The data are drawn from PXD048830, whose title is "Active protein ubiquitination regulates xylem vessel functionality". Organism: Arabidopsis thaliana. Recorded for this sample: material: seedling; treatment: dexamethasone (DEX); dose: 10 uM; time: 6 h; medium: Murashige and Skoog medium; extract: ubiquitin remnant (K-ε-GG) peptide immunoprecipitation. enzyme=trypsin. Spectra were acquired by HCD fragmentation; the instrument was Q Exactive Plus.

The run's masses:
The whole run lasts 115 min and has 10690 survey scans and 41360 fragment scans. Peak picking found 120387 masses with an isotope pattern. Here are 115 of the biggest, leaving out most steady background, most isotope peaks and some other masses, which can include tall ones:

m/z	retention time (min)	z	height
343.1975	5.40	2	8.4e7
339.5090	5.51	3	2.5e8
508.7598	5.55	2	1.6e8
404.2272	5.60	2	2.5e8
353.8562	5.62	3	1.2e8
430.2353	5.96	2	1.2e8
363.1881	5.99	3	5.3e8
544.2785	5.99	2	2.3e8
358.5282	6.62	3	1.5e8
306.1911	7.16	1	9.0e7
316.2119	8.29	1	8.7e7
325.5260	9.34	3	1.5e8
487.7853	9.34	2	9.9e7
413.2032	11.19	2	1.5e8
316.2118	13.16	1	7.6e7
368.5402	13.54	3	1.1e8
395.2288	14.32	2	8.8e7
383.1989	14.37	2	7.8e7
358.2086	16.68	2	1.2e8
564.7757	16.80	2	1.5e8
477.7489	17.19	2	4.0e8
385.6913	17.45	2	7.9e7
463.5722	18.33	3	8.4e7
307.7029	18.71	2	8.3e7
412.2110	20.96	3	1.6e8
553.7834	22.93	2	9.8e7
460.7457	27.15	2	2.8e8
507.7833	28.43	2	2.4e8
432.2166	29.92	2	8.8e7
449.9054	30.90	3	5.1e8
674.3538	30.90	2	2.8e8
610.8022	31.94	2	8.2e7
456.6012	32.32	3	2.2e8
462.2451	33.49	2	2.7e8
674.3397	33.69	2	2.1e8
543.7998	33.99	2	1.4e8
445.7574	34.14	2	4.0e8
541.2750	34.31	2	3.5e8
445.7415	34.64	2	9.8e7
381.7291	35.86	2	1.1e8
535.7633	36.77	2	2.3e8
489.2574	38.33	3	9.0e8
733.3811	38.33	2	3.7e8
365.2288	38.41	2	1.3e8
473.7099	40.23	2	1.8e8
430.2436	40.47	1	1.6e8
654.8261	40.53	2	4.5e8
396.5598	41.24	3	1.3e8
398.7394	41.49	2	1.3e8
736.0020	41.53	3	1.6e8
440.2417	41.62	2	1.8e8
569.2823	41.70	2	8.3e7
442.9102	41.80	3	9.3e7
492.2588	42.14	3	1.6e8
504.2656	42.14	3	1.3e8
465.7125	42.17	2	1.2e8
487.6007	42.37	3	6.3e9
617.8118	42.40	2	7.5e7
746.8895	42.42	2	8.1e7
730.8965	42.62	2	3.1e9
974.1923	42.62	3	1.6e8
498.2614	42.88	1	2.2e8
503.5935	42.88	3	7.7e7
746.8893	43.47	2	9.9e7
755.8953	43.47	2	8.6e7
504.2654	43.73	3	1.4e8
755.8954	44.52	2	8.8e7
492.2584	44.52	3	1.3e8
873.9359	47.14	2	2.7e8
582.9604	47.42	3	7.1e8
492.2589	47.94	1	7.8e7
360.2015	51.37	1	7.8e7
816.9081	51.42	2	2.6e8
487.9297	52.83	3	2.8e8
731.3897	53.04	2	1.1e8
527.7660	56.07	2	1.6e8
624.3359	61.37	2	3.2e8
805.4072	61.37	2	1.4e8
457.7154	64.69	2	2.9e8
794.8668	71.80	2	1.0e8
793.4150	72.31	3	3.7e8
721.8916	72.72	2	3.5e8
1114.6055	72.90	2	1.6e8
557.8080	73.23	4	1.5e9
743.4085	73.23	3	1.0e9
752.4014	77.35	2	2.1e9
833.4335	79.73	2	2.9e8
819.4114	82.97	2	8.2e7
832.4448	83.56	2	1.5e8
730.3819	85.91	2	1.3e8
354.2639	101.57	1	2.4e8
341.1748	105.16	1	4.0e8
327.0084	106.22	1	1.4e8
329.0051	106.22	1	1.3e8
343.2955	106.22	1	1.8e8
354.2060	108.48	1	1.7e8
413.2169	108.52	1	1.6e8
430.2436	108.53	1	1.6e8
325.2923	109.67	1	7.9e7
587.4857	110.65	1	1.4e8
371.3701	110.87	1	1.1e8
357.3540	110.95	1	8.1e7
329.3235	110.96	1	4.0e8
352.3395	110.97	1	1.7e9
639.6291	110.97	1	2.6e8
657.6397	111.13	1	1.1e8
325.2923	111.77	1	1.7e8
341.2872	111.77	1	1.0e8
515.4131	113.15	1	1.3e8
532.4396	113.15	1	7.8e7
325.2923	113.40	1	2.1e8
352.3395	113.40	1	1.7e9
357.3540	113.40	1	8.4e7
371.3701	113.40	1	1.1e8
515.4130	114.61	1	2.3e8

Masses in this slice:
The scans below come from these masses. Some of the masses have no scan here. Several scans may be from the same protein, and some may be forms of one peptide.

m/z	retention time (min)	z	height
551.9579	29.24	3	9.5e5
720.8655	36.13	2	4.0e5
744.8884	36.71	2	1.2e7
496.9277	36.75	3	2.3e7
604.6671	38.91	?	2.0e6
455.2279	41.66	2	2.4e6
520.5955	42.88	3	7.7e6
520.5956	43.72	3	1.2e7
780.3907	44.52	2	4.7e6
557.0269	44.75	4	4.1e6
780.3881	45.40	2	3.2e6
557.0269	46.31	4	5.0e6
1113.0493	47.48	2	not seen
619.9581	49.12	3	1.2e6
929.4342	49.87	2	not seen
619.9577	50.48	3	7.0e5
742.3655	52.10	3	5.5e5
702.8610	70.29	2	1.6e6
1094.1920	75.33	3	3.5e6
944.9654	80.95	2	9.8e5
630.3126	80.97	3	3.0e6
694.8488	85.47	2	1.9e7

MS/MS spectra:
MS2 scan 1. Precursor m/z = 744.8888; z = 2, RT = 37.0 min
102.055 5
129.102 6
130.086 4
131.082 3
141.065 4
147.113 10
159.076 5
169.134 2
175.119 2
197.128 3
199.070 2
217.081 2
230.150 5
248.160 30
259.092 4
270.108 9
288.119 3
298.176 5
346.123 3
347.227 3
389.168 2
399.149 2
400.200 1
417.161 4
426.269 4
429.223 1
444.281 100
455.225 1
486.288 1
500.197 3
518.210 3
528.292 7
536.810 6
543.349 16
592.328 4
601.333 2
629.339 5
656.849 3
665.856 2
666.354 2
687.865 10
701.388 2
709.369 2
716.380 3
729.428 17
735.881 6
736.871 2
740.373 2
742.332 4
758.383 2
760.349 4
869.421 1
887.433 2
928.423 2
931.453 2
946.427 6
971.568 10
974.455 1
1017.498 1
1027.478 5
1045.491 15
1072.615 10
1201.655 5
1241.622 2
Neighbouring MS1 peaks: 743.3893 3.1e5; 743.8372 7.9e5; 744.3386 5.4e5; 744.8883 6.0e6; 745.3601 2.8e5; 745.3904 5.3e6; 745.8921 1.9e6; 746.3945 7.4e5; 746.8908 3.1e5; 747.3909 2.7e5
Putative IDs:
- ASEETK[GG]WVPVTK (prob. 99%)
Source protein: Small ribosomal subunit protein uS5y/uS5u/uS5v (RPS2B, Q93VB8) (or a close relative)
What each peak is: 102.055 E immonium | 129.102 y1-H2O | 130.086 y1-NH3 | 131.082 a2 | 141.065 b2-H2O | 147.113 y1 | 159.076 b2 | 169.134 internal VP-CO | 197.128 internal VP | 199.070 internal SE-H2O | 217.081 internal SE | 230.150 y2-H2O | 248.160 y2 | 259.092 internal EE | 270.108 b3-H2O | 288.119 b3 | 298.176 internal PVT | 346.123 internal SEE | 347.227 y3 | 389.168 a4 | 399.149 b4-H2O | 417.161 b4 | 426.269 y4-H2O | 429.223 internal K[GG]W | 444.281 y4 | 486.288 y7++ | 500.197 b5-H2O | 518.210 b5 | 528.292 y8-NH3++ | 536.810 y8++ | 543.349 y5 | 592.328 y9-H2O++ | 601.333 y9++ | 629.339 internal TK[GG]WV | 656.849 y10-H2O++ | 665.856 y10++ | 666.354 y10++ M+1 | 709.369 y11++ | 729.428 y6 | 735.881 precursor-H2O++ | 742.332 b6-H2O | 760.349 b6 | 928.423 b7-H2O | 946.427 b7 | 971.568 y7 | 1017.498 a8 | 1027.478 b8-H2O | 1045.491 b8 | 1072.615 y8 | 1201.655 y9 | 1241.622 b10

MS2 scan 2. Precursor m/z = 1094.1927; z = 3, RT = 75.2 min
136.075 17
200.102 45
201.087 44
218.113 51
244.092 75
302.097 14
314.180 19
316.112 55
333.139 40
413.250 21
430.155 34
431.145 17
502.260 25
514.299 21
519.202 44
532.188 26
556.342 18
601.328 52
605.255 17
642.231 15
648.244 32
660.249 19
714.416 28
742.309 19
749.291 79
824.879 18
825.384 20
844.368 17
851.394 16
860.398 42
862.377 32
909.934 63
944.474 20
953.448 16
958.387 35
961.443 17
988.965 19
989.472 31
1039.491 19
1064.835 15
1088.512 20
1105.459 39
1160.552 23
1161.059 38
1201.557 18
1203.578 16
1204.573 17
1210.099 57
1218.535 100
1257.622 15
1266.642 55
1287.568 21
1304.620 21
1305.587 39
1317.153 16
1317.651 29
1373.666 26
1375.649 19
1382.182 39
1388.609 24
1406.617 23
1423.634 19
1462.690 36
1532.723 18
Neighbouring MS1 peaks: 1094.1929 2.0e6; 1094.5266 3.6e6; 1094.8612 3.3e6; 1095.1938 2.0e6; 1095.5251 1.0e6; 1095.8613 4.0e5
Putative IDs:
- SPYQEHTDFLSTK[GG]AVSATK[GG]VITEGEDQA (prob. 85%)
Source protein: Small ribosomal subunit protein uS5y/uS5u/uS5v (RPS2B, Q93VB8) (or a close relative)
What each peak is: 136.075 Y immonium | 200.102 y2-H2O | 201.087 y2-NH3 | 218.113 y2 | 244.092 internal DQ | 302.097 internal GED | 314.180 internal K[GG]A | 316.112 y3-NH3 | 333.139 y3 | 413.250 internal K[GG]AV | 430.155 internal GEDQ | 502.260 internal STK[GG]A | 514.299 internal TK[GG]AV | 519.202 y5 | 556.342 internal TK[GG]VI | 605.255 b5 | 648.244 y6 | 742.309 b6 | 749.291 y7 | 824.879 b13++ | 825.384 b13++ M+1 | 844.368 y8-H2O | 851.394 b14-H2O++ | 860.398 b14++ | 862.377 y8 | 909.934 b15++ | 953.448 b16++ | 958.387 b8 | 961.443 y9 | 988.965 b17++ | 989.472 b17++ M+1 | 1039.491 b18++ | 1088.512 precursor-NH3+++ | 1105.459 b9 | 1160.552 b19++ | 1161.059 b19++ M+1 | 1203.578 y10 | 1204.573 y10 M+1 | 1210.099 b20++ | 1218.535 b10 | 1257.622 b21-H2O++ | 1266.642 b21++ | 1287.568 b11-H2O | 1304.620 y11 | 1317.153 b22++ | 1317.651 b22++ M+1 | 1375.649 y12 | 1388.609 b12-H2O | 1406.617 b12 | 1462.690 y13

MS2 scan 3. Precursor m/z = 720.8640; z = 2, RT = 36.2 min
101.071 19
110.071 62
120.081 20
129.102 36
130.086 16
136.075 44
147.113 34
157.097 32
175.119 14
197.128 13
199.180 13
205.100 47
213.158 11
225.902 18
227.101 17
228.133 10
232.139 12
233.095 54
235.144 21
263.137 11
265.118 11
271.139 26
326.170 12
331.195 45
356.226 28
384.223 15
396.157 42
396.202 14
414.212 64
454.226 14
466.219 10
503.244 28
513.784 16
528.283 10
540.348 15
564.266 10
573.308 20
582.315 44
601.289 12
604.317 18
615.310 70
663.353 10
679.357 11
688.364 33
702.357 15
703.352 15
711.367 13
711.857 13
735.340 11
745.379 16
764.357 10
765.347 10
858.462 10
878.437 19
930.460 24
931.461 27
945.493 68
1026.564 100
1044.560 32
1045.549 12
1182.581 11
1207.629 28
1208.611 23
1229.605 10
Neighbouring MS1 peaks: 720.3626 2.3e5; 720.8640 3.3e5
Putative IDs:
- TMYVSLK[GG]GDPSK isolated at M+1 (prob. 99%)
Source protein: Glutathione S-transferase L3 (GSTL3, Q9LZ06)
What each peak is: 129.102 y1-H2O | 130.086 y1-NH3 | 136.075 Y immonium | 147.113 y1 | 205.100 a2 | 233.095 b2 | 235.144 internal YV-CO | 263.137 internal YV | 331.195 y3 | 356.226 internal LK[GG] | 396.157 b3 | 503.244 y5 | 513.784 y9-H2O++ | 604.317 y10++ | 745.379 y6 | 858.462 y7 | 945.493 y8 | 1044.560 y9 | 1207.629 y10

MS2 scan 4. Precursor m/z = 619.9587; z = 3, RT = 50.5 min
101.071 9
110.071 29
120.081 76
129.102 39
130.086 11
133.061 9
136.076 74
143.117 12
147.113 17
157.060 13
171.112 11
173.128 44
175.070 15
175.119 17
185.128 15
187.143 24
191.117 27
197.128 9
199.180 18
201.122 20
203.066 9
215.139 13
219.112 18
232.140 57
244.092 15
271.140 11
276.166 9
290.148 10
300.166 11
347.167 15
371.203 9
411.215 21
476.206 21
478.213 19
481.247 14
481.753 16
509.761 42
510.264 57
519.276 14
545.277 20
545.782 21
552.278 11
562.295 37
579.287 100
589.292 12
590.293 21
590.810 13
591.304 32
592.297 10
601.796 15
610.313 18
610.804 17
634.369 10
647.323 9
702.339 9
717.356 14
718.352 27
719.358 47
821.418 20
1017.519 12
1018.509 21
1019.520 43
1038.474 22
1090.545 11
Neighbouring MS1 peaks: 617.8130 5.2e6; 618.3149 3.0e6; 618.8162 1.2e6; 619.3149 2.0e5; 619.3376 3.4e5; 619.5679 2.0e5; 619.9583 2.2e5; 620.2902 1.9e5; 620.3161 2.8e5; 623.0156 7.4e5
Putative IDs:
- SDDQVESYIK[GG]PSYGR (prob. 90%)
Source protein: Uncharacterized protein At5g39570 (At5g39570, Q9FKA5)
What each peak is: 101.071 Q immonium | 136.076 Y immonium | 175.070 a2 | 175.119 y1 | 203.066 b2 | 232.140 y2 | 290.148 y5++ | 411.215 y6++ | 579.287 y5 | 590.293 internal K[GG]PSY | 821.418 y6

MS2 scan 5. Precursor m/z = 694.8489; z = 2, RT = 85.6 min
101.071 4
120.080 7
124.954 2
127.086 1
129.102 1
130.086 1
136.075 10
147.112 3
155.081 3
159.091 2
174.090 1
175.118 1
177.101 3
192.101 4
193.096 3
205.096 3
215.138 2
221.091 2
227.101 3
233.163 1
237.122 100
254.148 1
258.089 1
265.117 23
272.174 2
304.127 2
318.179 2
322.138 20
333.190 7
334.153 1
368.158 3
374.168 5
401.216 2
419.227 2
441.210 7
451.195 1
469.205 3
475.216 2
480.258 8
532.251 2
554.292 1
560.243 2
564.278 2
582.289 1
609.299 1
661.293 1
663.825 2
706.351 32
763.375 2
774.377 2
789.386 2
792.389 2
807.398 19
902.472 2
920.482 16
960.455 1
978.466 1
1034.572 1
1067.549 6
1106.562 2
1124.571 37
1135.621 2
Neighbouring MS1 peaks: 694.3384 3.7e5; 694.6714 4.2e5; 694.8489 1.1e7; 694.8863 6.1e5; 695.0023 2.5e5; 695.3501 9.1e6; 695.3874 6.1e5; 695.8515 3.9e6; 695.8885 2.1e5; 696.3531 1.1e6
Putative IDs:
- TYGFLTPEFWK (prob. 99%)
Source protein: Small ribosomal subunit protein uS5y/uS5u/uS5v (RPS2B, Q93VB8) (or a close relative)
What each peak is: 120.080 F immonium | 129.102 y1-H2O | 130.086 y1-NH3 | 136.075 Y immonium | 147.112 y1 | 159.091 W immonium | 177.101 internal GF-CO | 193.096 internal YG-CO | 205.096 internal GF | 215.138 internal LT | 221.091 internal YG | 227.101 internal PE | 237.122 a2 | 265.117 b2 | 304.127 b3-H2O | 318.179 internal GFL | 322.138 b3 | 333.190 y2 | 334.153 internal FW | 368.158 internal YGF | 374.168 internal PEF | 419.227 internal GFLT | 441.210 a4 | 451.195 b4-H2O | 469.205 b4 | 475.216 internal TPEF | 480.258 y3 | 554.292 a5 | 560.243 internal PEFW | 564.278 b5-H2O | 582.289 b5 | 609.299 y4 | 706.351 y5 | 789.386 y6-H2O | 807.398 y6 | 902.472 y7-H2O | 920.482 y7 | 1067.549 y8 | 1106.562 y9-H2O | 1124.571 y9

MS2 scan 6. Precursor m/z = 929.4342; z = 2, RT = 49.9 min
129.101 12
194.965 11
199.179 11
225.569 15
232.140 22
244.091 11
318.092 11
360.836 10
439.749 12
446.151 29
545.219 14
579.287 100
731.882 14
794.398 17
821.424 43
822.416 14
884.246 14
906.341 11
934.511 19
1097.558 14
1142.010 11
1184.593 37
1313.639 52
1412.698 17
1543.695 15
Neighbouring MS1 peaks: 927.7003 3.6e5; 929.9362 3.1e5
Same neutral mass as scan 4, at another charge. The peaks in common include scan 4's y2, y5 and y6.
Putative IDs:
- SDDQVESYIK[GG]PSYGR (prob. 99%)
Source protein: Uncharacterized protein At5g39570 (At5g39570, Q9FKA5)
What each peak is: 232.140 y2 | 244.091 internal DQ | 318.092 b3 | 446.151 b4 | 545.219 b5 | 579.287 y5 | 821.424 y6 | 906.341 b8-H2O | 934.511 y7 | 1184.593 y9 | 1313.639 y10 | 1412.698 y11

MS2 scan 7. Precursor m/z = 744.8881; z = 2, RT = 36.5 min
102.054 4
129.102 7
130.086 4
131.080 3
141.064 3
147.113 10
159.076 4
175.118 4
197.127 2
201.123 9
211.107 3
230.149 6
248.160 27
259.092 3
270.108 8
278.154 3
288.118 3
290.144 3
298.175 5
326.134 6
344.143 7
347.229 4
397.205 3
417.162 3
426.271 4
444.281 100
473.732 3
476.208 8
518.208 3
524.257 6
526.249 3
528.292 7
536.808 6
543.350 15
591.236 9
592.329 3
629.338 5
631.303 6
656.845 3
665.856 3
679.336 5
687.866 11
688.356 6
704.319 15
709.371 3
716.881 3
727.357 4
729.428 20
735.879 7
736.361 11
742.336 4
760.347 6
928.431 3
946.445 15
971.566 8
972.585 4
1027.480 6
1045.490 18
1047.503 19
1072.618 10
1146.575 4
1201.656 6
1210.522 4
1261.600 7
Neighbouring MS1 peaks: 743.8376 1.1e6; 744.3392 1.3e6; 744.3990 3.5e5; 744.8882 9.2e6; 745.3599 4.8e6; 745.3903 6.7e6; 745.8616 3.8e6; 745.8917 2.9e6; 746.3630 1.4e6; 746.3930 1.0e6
The same precursor as scan 1. The peaks in common include that scan's y5, y6, y7, y8, y8++, y9, y10++ and y11++.
Putative IDs:
- ASEETK[GG]WVPVTK (prob. 99%)
Source protein: Small ribosomal subunit protein uS5y/uS5u/uS5v (RPS2B, Q93VB8) (or a close relative)
What each peak is: 102.054 E immonium | 129.102 y1-H2O | 130.086 y1-NH3 | 131.080 a2 | 141.064 b2-H2O | 147.113 y1 | 159.076 b2 | 197.127 internal VP | 201.123 internal VT | 230.149 y2-H2O | 248.160 y2 | 259.092 internal EE | 270.108 b3-H2O | 288.118 b3 | 298.175 internal PVT | 347.229 y3 | 417.162 b4 | 426.271 y4-H2O | 444.281 y4 | 518.208 b5 | 528.292 y8-NH3++ | 536.808 y8++ | 543.350 y5 | 592.329 y9-H2O++ | 629.338 internal TK[GG]WV | 656.845 y10-H2O++ | 665.856 y10++ | 709.371 y11++ | 729.428 y6 | 735.879 precursor-H2O++ | 742.336 b6-H2O | 760.347 b6 | 971.566 y7 | 1027.480 b8-H2O | 1045.490 b8 | 1072.618 y8 | 1201.656 y9

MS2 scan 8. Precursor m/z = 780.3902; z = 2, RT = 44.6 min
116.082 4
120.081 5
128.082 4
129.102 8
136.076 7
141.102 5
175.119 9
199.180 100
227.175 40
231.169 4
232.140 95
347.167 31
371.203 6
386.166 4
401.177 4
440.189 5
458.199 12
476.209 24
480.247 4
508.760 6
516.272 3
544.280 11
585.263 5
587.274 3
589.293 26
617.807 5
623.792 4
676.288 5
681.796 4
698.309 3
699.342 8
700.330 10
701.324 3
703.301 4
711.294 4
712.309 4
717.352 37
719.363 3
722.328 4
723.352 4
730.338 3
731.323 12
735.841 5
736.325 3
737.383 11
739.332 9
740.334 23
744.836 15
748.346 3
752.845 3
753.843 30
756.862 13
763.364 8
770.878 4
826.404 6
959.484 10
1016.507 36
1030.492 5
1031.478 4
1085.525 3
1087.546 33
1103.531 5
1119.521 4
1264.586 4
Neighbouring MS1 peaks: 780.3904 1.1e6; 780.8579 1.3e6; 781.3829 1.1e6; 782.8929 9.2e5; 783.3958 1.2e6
Putative IDs:
- K[GG]GN[Deamidated]IELGGSLEDGR (prob. 25%)
Source protein: Protein kinase domain-containing protein (AXX17_ATUG01130, A0A178U890), if the peptide is right
What each peak is: 175.119 y1 | 232.140 y2 | 347.167 y3 | 458.199 y4-H2O | 476.209 y4 | 589.293 y5

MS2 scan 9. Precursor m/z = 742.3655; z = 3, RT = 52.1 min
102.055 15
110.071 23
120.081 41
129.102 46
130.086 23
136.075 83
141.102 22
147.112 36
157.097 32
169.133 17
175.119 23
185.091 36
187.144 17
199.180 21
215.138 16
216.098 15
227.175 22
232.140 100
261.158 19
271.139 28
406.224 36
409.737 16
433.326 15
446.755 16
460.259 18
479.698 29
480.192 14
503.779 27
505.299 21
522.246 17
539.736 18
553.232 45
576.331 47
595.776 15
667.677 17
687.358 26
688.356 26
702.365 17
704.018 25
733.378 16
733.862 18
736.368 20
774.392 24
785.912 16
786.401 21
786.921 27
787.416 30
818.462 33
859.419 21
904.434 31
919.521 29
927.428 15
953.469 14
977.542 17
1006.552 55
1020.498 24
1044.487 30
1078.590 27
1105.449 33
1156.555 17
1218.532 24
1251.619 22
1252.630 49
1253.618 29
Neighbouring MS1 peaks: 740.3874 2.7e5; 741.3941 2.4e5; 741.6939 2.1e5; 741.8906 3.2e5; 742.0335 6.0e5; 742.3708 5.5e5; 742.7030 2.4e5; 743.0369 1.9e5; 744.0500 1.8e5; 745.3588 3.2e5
Putative IDs:
- SPYEEHTDFLSTK[GG]AVSATK (prob. 99%)
Source protein: Small ribosomal subunit protein uS5y/uS5u/uS5v (RPS2B, Q93VB8) (or a close relative)
What each peak is: 102.055 E immonium | 110.071 H immonium | 120.081 F immonium | 129.102 y1-H2O | 130.086 y1-NH3 | 136.075 Y immonium | 147.112 y1 | 157.097 a2 | 185.091 b2 | 406.224 y4 | 409.737 y7++ | 460.259 y8++ | 480.192 b8++ | 503.779 y9++ | 505.299 y5 | 576.331 y6 | 733.378 y13-NH3++ | 736.368 precursor-H2O+++ | 818.462 y7 | 919.521 y8 | 1006.552 y9

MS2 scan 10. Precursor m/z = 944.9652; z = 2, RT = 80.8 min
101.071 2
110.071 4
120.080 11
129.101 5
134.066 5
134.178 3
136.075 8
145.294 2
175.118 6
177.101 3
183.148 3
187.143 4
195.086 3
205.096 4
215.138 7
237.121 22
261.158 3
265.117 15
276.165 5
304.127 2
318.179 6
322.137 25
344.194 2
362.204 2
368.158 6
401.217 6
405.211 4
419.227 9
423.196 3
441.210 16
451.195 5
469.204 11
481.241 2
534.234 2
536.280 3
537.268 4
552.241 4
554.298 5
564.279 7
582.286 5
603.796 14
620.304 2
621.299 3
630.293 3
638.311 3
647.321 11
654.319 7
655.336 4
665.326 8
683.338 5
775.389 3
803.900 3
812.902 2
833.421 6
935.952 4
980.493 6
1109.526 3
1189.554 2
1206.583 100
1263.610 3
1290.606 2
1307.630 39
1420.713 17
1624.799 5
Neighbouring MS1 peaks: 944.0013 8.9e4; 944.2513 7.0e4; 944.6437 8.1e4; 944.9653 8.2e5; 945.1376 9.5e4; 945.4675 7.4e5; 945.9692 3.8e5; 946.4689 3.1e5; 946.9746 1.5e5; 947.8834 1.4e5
Against scan 5, the neutral mass is about 500.23 Da heavier. Recurring here: scan 5's b2, b3, b4 and b5. Shifted by that mass: that scan's y2 to 833.421 (y5 here), y3 to 980.493 (y6 here), y4 to 1109.526 (y7 here), y5 to 1206.583 (y8 here), y6 to 1307.630 (y9 here).
Putative IDs:
- TYGFLTPEFWK[GG]ETR (prob. 99%)
Source protein: Small ribosomal subunit protein uS5y/uS5u/uS5v (RPS2B, Q93VB8) (or a close relative)
What each peak is: 120.080 F immonium | 136.075 Y immonium | 175.118 y1 | 177.101 internal GF-CO | 187.143 internal LT-CO | 205.096 internal GF | 215.138 internal LT | 237.121 a2 | 261.158 internal FL | 265.117 b2 | 276.165 y2 | 304.127 b3-H2O | 318.179 internal GFL | 322.137 b3 | 344.194 internal FLT-H2O | 362.204 internal FLT | 368.158 internal YGF | 405.211 y3 | 419.227 internal GFLT | 441.210 a4 | 451.195 b4-H2O | 469.204 b4 | 481.241 internal YGFL | 554.298 a5 | 564.279 b5-H2O | 582.286 b5 | 603.796 y8++ | 654.319 y9++ | 655.336 a6 | 665.326 b6-H2O | 683.338 b6 | 775.389 y11-H2O++ | 803.900 y12-H2O++ | 812.902 y12++ | 833.421 y5 | 935.952 precursor-H2O++ | 980.493 y6 | 1109.526 y7 | 1189.554 y8-NH3 | 1206.583 y8 | 1290.606 y9-NH3 | 1307.630 y9 | 1420.713 y10 | 1624.799 y12

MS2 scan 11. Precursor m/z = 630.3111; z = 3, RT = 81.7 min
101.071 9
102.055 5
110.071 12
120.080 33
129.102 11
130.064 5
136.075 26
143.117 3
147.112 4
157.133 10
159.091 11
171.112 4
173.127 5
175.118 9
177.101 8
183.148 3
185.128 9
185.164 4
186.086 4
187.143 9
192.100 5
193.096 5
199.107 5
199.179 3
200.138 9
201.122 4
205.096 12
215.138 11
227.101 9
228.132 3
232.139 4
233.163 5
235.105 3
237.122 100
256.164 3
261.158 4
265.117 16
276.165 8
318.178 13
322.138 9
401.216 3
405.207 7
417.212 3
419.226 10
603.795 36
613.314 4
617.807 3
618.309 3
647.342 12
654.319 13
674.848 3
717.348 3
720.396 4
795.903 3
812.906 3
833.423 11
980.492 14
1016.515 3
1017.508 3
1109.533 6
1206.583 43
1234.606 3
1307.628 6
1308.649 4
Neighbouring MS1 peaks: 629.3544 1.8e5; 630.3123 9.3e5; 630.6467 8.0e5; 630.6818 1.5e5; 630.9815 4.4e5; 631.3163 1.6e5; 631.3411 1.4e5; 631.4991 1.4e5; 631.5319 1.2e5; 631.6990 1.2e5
Same neutral mass as scan 10, at another charge. Recurring here: that scan's y5, y6, y7, y8, y8++, y9, y9++ and y12++.
Putative IDs:
- TYGFLTPEFWK[GG]ETR (prob. 99%)
Source protein: Small ribosomal subunit protein uS5y/uS5u/uS5v (RPS2B, Q93VB8) (or a close relative)
What each peak is: 102.055 E immonium | 120.080 F immonium | 136.075 Y immonium | 159.091 W immonium | 171.112 internal TP-CO | 175.118 y1 | 177.101 internal GF-CO | 187.143 internal LT-CO | 199.107 internal TP | 205.096 internal GF | 215.138 internal LT | 227.101 internal PE | 233.163 internal FL-CO | 237.122 a2 | 261.158 internal FL | 265.117 b2 | 276.165 y2 | 318.178 internal GFL | 322.138 b3 | 405.207 y3 | 417.212 y5++ | 419.226 internal GFLT | 603.795 y8++ | 647.342 y4 | 654.319 y9++ | 812.906 y12++ | 833.423 y5 | 980.492 y6 | 1109.533 y7 | 1206.583 y8 | 1307.628 y9

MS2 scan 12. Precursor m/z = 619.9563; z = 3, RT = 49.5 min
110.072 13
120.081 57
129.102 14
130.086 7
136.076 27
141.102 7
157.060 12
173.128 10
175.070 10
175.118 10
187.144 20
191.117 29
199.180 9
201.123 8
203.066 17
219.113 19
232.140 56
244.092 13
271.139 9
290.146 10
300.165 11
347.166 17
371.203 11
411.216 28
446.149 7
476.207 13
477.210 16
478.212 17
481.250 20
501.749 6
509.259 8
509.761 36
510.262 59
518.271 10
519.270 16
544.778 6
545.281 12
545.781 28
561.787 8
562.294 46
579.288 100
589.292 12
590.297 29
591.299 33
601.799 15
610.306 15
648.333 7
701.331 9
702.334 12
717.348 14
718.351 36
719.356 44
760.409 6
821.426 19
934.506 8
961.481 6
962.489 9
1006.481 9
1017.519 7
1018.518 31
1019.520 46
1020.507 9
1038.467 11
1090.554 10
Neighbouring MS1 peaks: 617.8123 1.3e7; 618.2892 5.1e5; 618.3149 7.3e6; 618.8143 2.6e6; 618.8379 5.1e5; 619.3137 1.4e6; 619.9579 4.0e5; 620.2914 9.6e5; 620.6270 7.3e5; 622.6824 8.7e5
Same neutral mass as scan 6, at another charge and at about the same time. Recurring here: that scan's b4, y2, y5, y6 and y7.
Putative IDs:
- SDDQVESYIK[GG]PSYGR (prob. 99%)
Source protein: Uncharacterized protein At5g39570 (At5g39570, Q9FKA5)
What each peak is: 136.076 Y immonium | 175.070 a2 | 175.118 y1 | 203.066 b2 | 232.140 y2 | 290.146 y5++ | 411.216 y6++ | 446.149 b4 | 579.288 y5 | 821.426 y6 | 934.506 y7

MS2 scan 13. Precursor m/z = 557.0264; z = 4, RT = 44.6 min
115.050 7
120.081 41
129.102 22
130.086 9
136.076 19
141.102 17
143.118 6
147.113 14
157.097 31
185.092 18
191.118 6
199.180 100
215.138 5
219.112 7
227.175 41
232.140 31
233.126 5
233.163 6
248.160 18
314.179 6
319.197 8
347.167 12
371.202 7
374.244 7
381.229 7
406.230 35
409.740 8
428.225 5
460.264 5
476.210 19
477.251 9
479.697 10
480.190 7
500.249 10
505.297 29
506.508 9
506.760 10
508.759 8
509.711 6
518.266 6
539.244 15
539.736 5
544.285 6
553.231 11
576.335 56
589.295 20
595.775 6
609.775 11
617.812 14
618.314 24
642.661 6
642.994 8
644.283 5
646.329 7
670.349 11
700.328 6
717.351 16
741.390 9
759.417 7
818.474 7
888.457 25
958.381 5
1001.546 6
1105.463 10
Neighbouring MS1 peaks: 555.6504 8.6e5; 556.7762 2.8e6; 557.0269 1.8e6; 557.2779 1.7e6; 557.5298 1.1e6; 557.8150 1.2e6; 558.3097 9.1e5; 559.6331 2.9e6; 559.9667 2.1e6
Same neutral mass as scan 9, at another charge, but 7 min earlier. Recurring here: scan 9's b8++, y1, y4, y5, y6, y7, y7++ and y8++.
Putative IDs:
- SPYEEHTDFLSTK[GG]AVSATK (prob. 99%)
Source protein: Small ribosomal subunit protein uS5y/uS5u/uS5v (RPS2B, Q93VB8) (or a close relative)
What each peak is: 120.081 F immonium | 129.102 y1-H2O | 130.086 y1-NH3 | 136.076 Y immonium | 147.113 y1 | 157.097 a2 | 185.092 b2 | 248.160 y2 | 319.197 y3 | 406.230 y4 | 409.740 y7++ | 460.264 y8++ | 480.190 b8++ | 505.297 y5 | 576.335 y6 | 818.474 y7

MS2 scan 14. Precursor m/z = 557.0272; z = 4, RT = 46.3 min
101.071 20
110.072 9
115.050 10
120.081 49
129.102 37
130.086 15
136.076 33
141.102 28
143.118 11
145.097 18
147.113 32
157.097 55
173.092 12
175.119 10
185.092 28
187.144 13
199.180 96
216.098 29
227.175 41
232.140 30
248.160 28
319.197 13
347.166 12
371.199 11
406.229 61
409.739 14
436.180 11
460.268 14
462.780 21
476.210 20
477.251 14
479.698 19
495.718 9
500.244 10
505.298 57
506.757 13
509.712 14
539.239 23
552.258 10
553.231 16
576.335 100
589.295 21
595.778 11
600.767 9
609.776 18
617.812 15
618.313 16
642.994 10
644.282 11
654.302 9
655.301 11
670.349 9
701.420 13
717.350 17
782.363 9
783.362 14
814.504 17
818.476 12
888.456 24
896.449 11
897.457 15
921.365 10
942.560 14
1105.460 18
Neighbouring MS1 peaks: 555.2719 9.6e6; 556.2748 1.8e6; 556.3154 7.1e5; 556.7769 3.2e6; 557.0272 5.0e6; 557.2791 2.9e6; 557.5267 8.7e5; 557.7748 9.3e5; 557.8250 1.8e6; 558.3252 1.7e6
The same precursor as scan 13, but 2 min later. Recurring here: scan 13's y2, y3, y4, y5, y6, y7, y7++ and y8++.
Putative IDs:
- SPYEEHTDFLSTK[GG]AVSATK (prob. 90%)
Source protein: Small ribosomal subunit protein uS5y/uS5u/uS5v (RPS2B, Q93VB8) (or a close relative)
What each peak is: 110.072 H immonium | 120.081 F immonium | 129.102 y1-H2O | 130.086 y1-NH3 | 136.076 Y immonium | 147.113 y1 | 157.097 a2 | 185.092 b2 | 248.160 y2 | 319.197 y3 | 406.229 y4 | 409.739 y7++ | 460.268 y8++ | 505.298 y5 | 576.335 y6 | 818.476 y7

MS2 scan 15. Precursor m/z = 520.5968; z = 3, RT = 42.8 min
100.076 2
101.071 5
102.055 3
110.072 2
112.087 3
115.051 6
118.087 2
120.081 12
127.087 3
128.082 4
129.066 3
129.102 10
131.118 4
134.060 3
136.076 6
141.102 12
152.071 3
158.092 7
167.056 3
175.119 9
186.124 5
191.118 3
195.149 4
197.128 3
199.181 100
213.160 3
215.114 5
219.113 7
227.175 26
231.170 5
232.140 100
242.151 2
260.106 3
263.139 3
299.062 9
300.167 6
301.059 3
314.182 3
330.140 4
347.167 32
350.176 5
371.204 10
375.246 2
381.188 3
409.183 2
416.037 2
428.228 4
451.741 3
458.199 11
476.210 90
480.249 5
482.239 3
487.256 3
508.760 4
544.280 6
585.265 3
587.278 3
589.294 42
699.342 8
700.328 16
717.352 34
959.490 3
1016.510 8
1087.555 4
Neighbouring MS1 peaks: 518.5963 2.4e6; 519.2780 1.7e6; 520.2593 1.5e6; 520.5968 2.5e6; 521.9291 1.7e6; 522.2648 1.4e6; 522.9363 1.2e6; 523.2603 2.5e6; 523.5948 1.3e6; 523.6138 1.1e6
Putative IDs:
- K[GG]GNIELGGSLEDGR isolated at M+1 (prob. 50%)
- K[GG]GN[Deamidated]IELGGSLEDGR (prob. 35%)
Source protein: Protein kinase domain-containing protein (AXX17_ATUG01130, A0A178U890)
What each peak is under the best match: 102.055 E immonium | 112.087 R-NH3 immonium | 115.051 internal GG | 158.092 y1-NH3 | 175.119 y1 | 215.114 y2-NH3 | 232.140 y2 | 300.167 b2 | 330.140 y3-NH3 | 347.167 y3 | 458.199 y4-H2O | 476.210 y4 | 589.294 y5

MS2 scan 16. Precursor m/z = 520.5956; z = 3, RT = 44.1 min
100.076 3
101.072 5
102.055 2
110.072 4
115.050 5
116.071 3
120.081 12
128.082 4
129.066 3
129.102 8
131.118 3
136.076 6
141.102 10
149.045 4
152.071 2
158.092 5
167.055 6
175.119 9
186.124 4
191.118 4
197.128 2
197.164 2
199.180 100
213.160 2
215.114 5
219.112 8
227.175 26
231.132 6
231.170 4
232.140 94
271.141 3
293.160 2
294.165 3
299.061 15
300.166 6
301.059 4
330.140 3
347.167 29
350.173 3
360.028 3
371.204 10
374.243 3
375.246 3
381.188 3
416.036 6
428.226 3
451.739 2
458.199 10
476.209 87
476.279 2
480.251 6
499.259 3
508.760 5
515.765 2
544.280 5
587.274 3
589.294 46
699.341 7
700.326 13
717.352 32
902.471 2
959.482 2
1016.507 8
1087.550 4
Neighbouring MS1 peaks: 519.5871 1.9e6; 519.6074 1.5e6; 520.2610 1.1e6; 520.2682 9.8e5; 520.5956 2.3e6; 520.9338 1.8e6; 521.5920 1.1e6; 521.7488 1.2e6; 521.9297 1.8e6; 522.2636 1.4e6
Putative IDs:
- K[GG]GN[Deamidated]IELGGSLEDGR (prob. 70%)
- K[GG]GNIELGGSLEDGR isolated at M+1 (prob. 10%)
Source protein: Protein kinase domain-containing protein (AXX17_ATUG01130, A0A178U890)
What each peak is under the best match: 102.055 E immonium | 115.050 internal GG | 158.092 y1-NH3 | 175.119 y1 | 215.114 y2-NH3 | 232.140 y2 | 300.166 b2 | 330.140 y3-NH3 | 347.167 y3 | 458.199 y4-H2O | 476.209 y4 | 589.294 y5

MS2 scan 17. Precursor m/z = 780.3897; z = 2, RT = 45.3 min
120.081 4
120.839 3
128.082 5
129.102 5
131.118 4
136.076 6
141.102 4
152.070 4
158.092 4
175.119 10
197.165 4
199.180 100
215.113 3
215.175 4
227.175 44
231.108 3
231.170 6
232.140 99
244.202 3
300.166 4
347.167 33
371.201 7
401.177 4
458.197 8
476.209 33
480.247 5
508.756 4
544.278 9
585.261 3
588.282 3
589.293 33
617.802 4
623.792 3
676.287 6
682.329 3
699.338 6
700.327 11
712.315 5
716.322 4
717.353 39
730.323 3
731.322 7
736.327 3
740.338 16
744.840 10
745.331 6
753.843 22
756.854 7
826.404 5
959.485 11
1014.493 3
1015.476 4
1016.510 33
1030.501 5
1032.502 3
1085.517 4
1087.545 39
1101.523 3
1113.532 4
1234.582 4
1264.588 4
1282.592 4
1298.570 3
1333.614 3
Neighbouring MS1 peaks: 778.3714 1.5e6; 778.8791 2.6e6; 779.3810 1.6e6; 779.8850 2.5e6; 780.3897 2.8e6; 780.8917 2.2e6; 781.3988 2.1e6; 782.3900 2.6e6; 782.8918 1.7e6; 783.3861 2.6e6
Putative IDs:
- K[GG]GN[Deamidated]IELGGSLEDGR (prob. 85%)
- K[GG]GNIELGGSLEDGR isolated at M+1 (prob. 5%)
Source protein: Protein kinase domain-containing protein (AXX17_ATUG01130, A0A178U890)
What each peak is under the best match: 158.092 y1-NH3 | 175.119 y1 | 215.113 y2-NH3 | 232.140 y2 | 300.166 b2 | 347.167 y3 | 458.197 y4-H2O | 476.209 y4 | 589.293 y5 | 716.322 y7-NH3 | 1014.493 y10-H2O | 1015.476 y10-NH3 | 1032.502 y10

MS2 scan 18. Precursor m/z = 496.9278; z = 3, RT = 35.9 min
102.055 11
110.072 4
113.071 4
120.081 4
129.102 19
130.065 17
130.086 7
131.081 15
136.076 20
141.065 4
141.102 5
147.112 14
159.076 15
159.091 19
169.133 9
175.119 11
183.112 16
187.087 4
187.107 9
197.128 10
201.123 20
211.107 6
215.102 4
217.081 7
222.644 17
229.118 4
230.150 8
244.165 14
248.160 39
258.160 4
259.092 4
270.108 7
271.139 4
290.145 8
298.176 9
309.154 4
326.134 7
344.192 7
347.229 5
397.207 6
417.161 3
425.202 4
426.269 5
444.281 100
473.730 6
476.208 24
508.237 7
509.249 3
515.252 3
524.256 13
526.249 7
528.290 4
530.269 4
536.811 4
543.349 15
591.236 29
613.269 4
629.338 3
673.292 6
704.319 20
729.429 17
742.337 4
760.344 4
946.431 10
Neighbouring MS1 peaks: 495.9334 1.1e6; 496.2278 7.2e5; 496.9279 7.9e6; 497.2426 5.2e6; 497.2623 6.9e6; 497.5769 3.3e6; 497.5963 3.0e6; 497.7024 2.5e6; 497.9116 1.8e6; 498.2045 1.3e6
Same neutral mass as scan 7, at another charge. Shared peaks include scan 7's b6, y1, y2, y3, y4, y5, y6 and y8++.
Putative IDs:
- ASEETK[GG]WVPVTK (prob. 99%)
Source protein: Small ribosomal subunit protein uS5y/uS5u/uS5v (RPS2B, Q93VB8) (or a close relative)
What each peak is: 102.055 E immonium | 129.102 y1-H2O | 130.086 y1-NH3 | 131.081 a2 | 141.065 b2-H2O | 147.112 y1 | 159.076 b2 | 159.091 W immonium | 169.133 internal VP-CO | 183.112 internal VT-H2O | 197.128 internal VP | 201.123 internal VT | 217.081 internal SE | 222.644 y4++ | 230.150 y2-H2O | 248.160 y2 | 259.092 internal EE | 270.108 b3-H2O | 298.176 internal PVT | 344.192 internal TK[GG] | 347.229 y3 | 417.161 b4 | 426.269 y4-H2O | 444.281 y4 | 528.290 internal K[GG]WV | 530.269 internal TK[GG]W | 536.811 y8++ | 543.349 y5 | 629.338 internal TK[GG]WV | 729.429 y6 | 742.337 b6-H2O | 760.344 b6 | 946.431 b7

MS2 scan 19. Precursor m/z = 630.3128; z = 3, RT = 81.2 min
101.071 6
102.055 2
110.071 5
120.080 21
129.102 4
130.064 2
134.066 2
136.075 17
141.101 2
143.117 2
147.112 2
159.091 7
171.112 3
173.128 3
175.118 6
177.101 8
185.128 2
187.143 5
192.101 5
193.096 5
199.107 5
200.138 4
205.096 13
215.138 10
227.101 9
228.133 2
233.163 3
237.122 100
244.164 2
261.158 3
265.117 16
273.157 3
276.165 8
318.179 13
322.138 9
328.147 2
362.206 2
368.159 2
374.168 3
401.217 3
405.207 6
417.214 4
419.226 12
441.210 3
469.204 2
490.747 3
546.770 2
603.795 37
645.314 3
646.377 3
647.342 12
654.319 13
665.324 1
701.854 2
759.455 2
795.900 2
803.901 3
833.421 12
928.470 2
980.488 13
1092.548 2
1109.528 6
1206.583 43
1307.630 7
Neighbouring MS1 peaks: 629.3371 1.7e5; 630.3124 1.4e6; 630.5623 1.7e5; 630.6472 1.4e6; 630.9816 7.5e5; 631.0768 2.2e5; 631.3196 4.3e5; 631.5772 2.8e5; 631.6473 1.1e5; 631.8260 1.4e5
Same neutral mass as scan 10, at another charge and at about the same time. Shared peaks include that scan's y3, y5, y6, y7, y8, y8++, y9 and y9++.
Putative IDs:
- TYGFLTPEFWK[GG]ETR (prob. 99%)
Source protein: Small ribosomal subunit protein uS5y/uS5u/uS5v (RPS2B, Q93VB8) (or a close relative)
What each peak is: 102.055 E immonium | 120.080 F immonium | 136.075 Y immonium | 159.091 W immonium | 171.112 internal TP-CO | 175.118 y1 | 177.101 internal GF-CO | 187.143 internal LT-CO | 199.107 internal TP | 205.096 internal GF | 215.138 internal LT | 227.101 internal PE | 233.163 internal FL-CO | 237.122 a2 | 261.158 internal FL | 265.117 b2 | 276.165 y2 | 318.179 internal GFL | 322.138 b3 | 328.147 internal TPE | 362.206 internal FLT | 368.159 internal YGF | 374.168 internal PEF | 405.207 y3 | 417.214 y5++ | 419.226 internal GFLT | 441.210 a4 | 469.204 b4 | 490.747 y6++ | 603.795 y8++ | 645.314 y9-H2O++ | 647.342 y4 | 654.319 y9++ | 665.324 b6-H2O | 701.854 y10-H2O++ | 803.901 y12-H2O++ | 833.421 y5 | 980.488 y6 | 1109.528 y7 | 1206.583 y8 | 1307.630 y9

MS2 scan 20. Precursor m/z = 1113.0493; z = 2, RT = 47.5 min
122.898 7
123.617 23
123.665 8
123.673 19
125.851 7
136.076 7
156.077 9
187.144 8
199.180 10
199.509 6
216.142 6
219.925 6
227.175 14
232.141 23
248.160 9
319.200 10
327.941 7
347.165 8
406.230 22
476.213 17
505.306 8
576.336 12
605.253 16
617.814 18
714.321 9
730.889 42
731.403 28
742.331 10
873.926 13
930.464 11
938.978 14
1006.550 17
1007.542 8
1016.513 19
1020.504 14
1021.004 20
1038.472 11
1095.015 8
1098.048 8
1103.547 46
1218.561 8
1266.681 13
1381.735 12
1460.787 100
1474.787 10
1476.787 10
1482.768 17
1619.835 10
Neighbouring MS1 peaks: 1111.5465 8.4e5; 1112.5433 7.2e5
Putative IDs:
- SPYQEHTDFLSTK[GG]AVSATK isolated at M+1 (prob. 99%)
Source protein: Small ribosomal subunit protein uS5y/uS5u/uS5v (RPS2B, Q93VB8) (or a close relative)
What each peak is: 136.076 Y immonium | 248.160 y2 | 319.200 y3 | 406.230 y4 | 476.213 b4 | 505.306 y5 | 576.336 y6 | 605.253 b5 | 930.464 y16-NH3++ | 938.978 y16++ | 1006.550 y9 | 1020.504 y17++ | 1021.004 y17++ M+1 | 1103.547 precursor-H2O++ | 1218.561 b10 | 1266.681 y11 | 1381.735 y12 | 1482.768 y13 | 1619.835 y14

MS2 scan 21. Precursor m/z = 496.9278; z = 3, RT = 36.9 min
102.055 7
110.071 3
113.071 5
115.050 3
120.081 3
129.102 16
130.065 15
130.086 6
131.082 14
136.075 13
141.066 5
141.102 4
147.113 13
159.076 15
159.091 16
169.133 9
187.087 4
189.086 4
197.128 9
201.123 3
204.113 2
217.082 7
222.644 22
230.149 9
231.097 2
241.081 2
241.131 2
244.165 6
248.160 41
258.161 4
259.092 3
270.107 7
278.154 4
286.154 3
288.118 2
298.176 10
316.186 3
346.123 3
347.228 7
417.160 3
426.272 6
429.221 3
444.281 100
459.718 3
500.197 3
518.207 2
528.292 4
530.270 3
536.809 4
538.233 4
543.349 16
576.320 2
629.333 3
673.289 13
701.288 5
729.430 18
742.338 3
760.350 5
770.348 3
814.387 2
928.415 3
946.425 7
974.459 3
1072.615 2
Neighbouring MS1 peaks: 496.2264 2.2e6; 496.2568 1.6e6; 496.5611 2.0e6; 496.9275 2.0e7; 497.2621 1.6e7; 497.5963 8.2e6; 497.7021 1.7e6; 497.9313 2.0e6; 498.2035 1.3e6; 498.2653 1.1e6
Same precursor as scan 18. The peaks in common include that scan's y1, y2, y3, y4, y4++, y5, y6 and y8++.
Putative IDs:
- ASEETK[GG]WVPVTK (prob. 99%)
Source protein: Small ribosomal subunit protein uS5y/uS5u/uS5v (RPS2B, Q93VB8) (or a close relative)
What each peak is: 102.055 E immonium | 129.102 y1-H2O | 130.086 y1-NH3 | 131.082 a2 | 141.066 b2-H2O | 147.113 y1 | 159.076 b2 | 159.091 W immonium | 169.133 internal VP-CO | 189.086 internal SE-CO | 197.128 internal VP | 201.123 internal VT | 217.082 internal SE | 222.644 y4++ | 230.149 y2-H2O | 231.097 internal ET | 241.081 internal EE-H2O | 248.160 y2 | 258.161 internal WV-CO | 259.092 internal EE | 270.107 b3-H2O | 286.154 internal WV | 288.118 b3 | 298.176 internal PVT | 346.123 internal SEE | 347.228 y3 | 417.160 b4 | 426.272 y4-H2O | 429.221 internal K[GG]W | 444.281 y4 | 500.197 b5-H2O | 518.207 b5 | 528.292 y8-NH3++ | 530.270 internal TK[GG]W | 536.809 y8++ | 543.349 y5 | 729.430 y6 | 742.338 b6-H2O | 760.350 b6 | 928.415 b7-H2O | 946.425 b7 | 1072.615 y8

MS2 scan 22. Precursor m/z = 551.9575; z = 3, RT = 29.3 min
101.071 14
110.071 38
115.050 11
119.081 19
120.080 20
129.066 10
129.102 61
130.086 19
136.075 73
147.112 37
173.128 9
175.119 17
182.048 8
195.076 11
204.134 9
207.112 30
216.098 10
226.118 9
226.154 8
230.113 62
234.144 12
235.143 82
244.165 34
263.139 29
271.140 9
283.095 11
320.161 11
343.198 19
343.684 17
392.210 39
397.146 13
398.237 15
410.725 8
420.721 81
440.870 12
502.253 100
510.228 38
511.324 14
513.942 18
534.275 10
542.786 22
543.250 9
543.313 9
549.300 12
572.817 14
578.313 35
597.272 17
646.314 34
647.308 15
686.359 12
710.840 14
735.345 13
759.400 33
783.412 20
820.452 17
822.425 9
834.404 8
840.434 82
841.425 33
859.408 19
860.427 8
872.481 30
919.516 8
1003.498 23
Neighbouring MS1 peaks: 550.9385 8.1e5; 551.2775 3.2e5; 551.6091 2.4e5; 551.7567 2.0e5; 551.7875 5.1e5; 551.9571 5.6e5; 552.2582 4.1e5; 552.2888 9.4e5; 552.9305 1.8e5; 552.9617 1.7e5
Putative IDs:
- DSHGIPQVK[GG]SVTGSK (prob. 99%)
Source protein: Small ribosomal subunit protein uS15z (RPS13A, P59223) (or a close relative)
What each peak is: 101.071 Q immonium | 110.071 H immonium | 129.102 y1-H2O | 130.086 y1-NH3 | 147.112 y1 | 234.144 y2 | 392.210 y4 | 397.146 b4 | 410.725 y7++ | 510.228 b5 | 572.817 y10++ | 578.313 y6 | 735.345 b7 | 820.452 y7 | 834.404 b8 | 919.516 y8
Another precursor seems to contribute: VYGPHFASPK/2 at m/z 551.79, with 244.165 y2 | 263.139 b2 | 320.161 b3 | 549.300 y5 | 686.359 y6 | 783.412 y7 | 840.434 y8 | 859.408 b8 | 1003.498 y9

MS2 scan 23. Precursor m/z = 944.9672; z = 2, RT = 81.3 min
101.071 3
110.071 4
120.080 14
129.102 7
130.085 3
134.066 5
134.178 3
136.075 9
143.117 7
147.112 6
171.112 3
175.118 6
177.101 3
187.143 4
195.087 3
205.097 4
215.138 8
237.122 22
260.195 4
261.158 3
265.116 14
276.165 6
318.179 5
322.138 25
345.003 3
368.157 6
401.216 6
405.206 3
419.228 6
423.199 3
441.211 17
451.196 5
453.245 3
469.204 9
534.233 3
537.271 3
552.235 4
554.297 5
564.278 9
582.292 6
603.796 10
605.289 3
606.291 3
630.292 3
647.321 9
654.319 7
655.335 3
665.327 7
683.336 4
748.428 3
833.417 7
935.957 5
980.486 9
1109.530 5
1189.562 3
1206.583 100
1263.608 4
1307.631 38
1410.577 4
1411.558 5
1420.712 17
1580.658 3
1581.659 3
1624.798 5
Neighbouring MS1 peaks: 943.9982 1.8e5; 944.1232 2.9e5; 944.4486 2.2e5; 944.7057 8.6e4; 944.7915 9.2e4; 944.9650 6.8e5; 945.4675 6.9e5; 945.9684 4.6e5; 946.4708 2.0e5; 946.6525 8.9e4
The same neutral mass as scan 19, at another charge and at about the same time. Shared peaks include that scan's y3, y5, y6, y7, y8, y8++, y9 and y9++.
Putative IDs:
- TYGFLTPEFWK[GG]ETR (prob. 99%)
Source protein: Small ribosomal subunit protein uS5y/uS5u/uS5v (RPS2B, Q93VB8) (or a close relative)
What each peak is: 120.080 F immonium | 136.075 Y immonium | 175.118 y1 | 177.101 internal GF-CO | 187.143 internal LT-CO | 205.097 internal GF | 215.138 internal LT | 237.122 a2 | 261.158 internal FL | 265.116 b2 | 276.165 y2 | 318.179 internal GFL | 322.138 b3 | 368.157 internal YGF | 405.206 y3 | 419.228 internal GFLT | 441.211 a4 | 451.196 b4-H2O | 469.204 b4 | 554.297 a5 | 564.278 b5-H2O | 582.292 b5 | 603.796 y8++ | 654.319 y9++ | 665.327 b6-H2O | 683.336 b6 | 833.417 y5 | 935.957 precursor-H2O++ | 980.486 y6 | 1109.530 y7 | 1189.562 y8-NH3 | 1206.583 y8 | 1307.631 y9 | 1420.712 y10 | 1624.798 y12

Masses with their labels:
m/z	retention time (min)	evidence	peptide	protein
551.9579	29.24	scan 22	DSHGIPQVK[GG]SVTGSK	RPS13A (or a close relative)
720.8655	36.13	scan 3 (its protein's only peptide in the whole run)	TMYVSLK[GG]GDPSK isolated at M+1	GSTL3 (rests on one peptide)
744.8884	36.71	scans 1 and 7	ASEETK[GG]WVPVTK	RPS2B (or a close relative)
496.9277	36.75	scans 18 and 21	ASEETK[GG]WVPVTK	RPS2B (or a close relative)
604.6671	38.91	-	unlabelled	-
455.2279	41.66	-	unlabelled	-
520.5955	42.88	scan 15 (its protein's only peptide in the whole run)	K[GG]GNIELGGSLEDGR isolated at M+1 (uncertain)	Protein kinase domain-containing protein (A0A178U890) (rests on one peptide)
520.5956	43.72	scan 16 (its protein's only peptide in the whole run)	K[GG]GN[Deamidated]IELGGSLEDGR (uncertain)	Protein kinase domain-containing protein (A0A178U890) (rests on one peptide)
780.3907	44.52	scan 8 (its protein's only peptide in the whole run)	K[GG]GN[Deamidated]IELGGSLEDGR (only a guess)	Protein kinase domain-containing protein (A0A178U890), if the peptide is right (rests on one peptide)
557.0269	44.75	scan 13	SPYEEHTDFLSTK[GG]AVSATK	RPS2B (or a close relative)
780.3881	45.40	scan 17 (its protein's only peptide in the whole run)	K[GG]GN[Deamidated]IELGGSLEDGR	Protein kinase domain-containing protein (A0A178U890) (rests on one peptide)
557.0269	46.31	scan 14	SPYEEHTDFLSTK[GG]AVSATK	RPS2B (or a close relative)
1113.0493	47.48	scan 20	SPYQEHTDFLSTK[GG]AVSATK isolated at M+1	RPS2B (or a close relative)
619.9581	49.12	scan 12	SDDQVESYIK[GG]PSYGR	At5g39570
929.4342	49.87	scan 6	SDDQVESYIK[GG]PSYGR	At5g39570
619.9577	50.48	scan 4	SDDQVESYIK[GG]PSYGR	At5g39570
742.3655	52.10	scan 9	SPYEEHTDFLSTK[GG]AVSATK	RPS2B (or a close relative)
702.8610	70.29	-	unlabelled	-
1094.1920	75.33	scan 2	SPYQEHTDFLSTK[GG]AVSATK[GG]VITEGEDQA	RPS2B (or a close relative)
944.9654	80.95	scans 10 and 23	TYGFLTPEFWK[GG]ETR	RPS2B (or a close relative)
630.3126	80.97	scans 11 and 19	TYGFLTPEFWK[GG]ETR	RPS2B (or a close relative)
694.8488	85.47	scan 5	TYGFLTPEFWK	RPS2B (or a close relative)

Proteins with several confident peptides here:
- Scans 1, 2, 5, 7, 9, 10, 11, 13, 14, 18, 19, 20, 21 and 23: 6 peptides of Small ribosomal subunit protein uS5y/uS5u/uS5v (RPS2B, Q93VB8). These scans cover residues 47-58, 240-253 and 257-284 of its 284 residues. Each could also come from a close relative.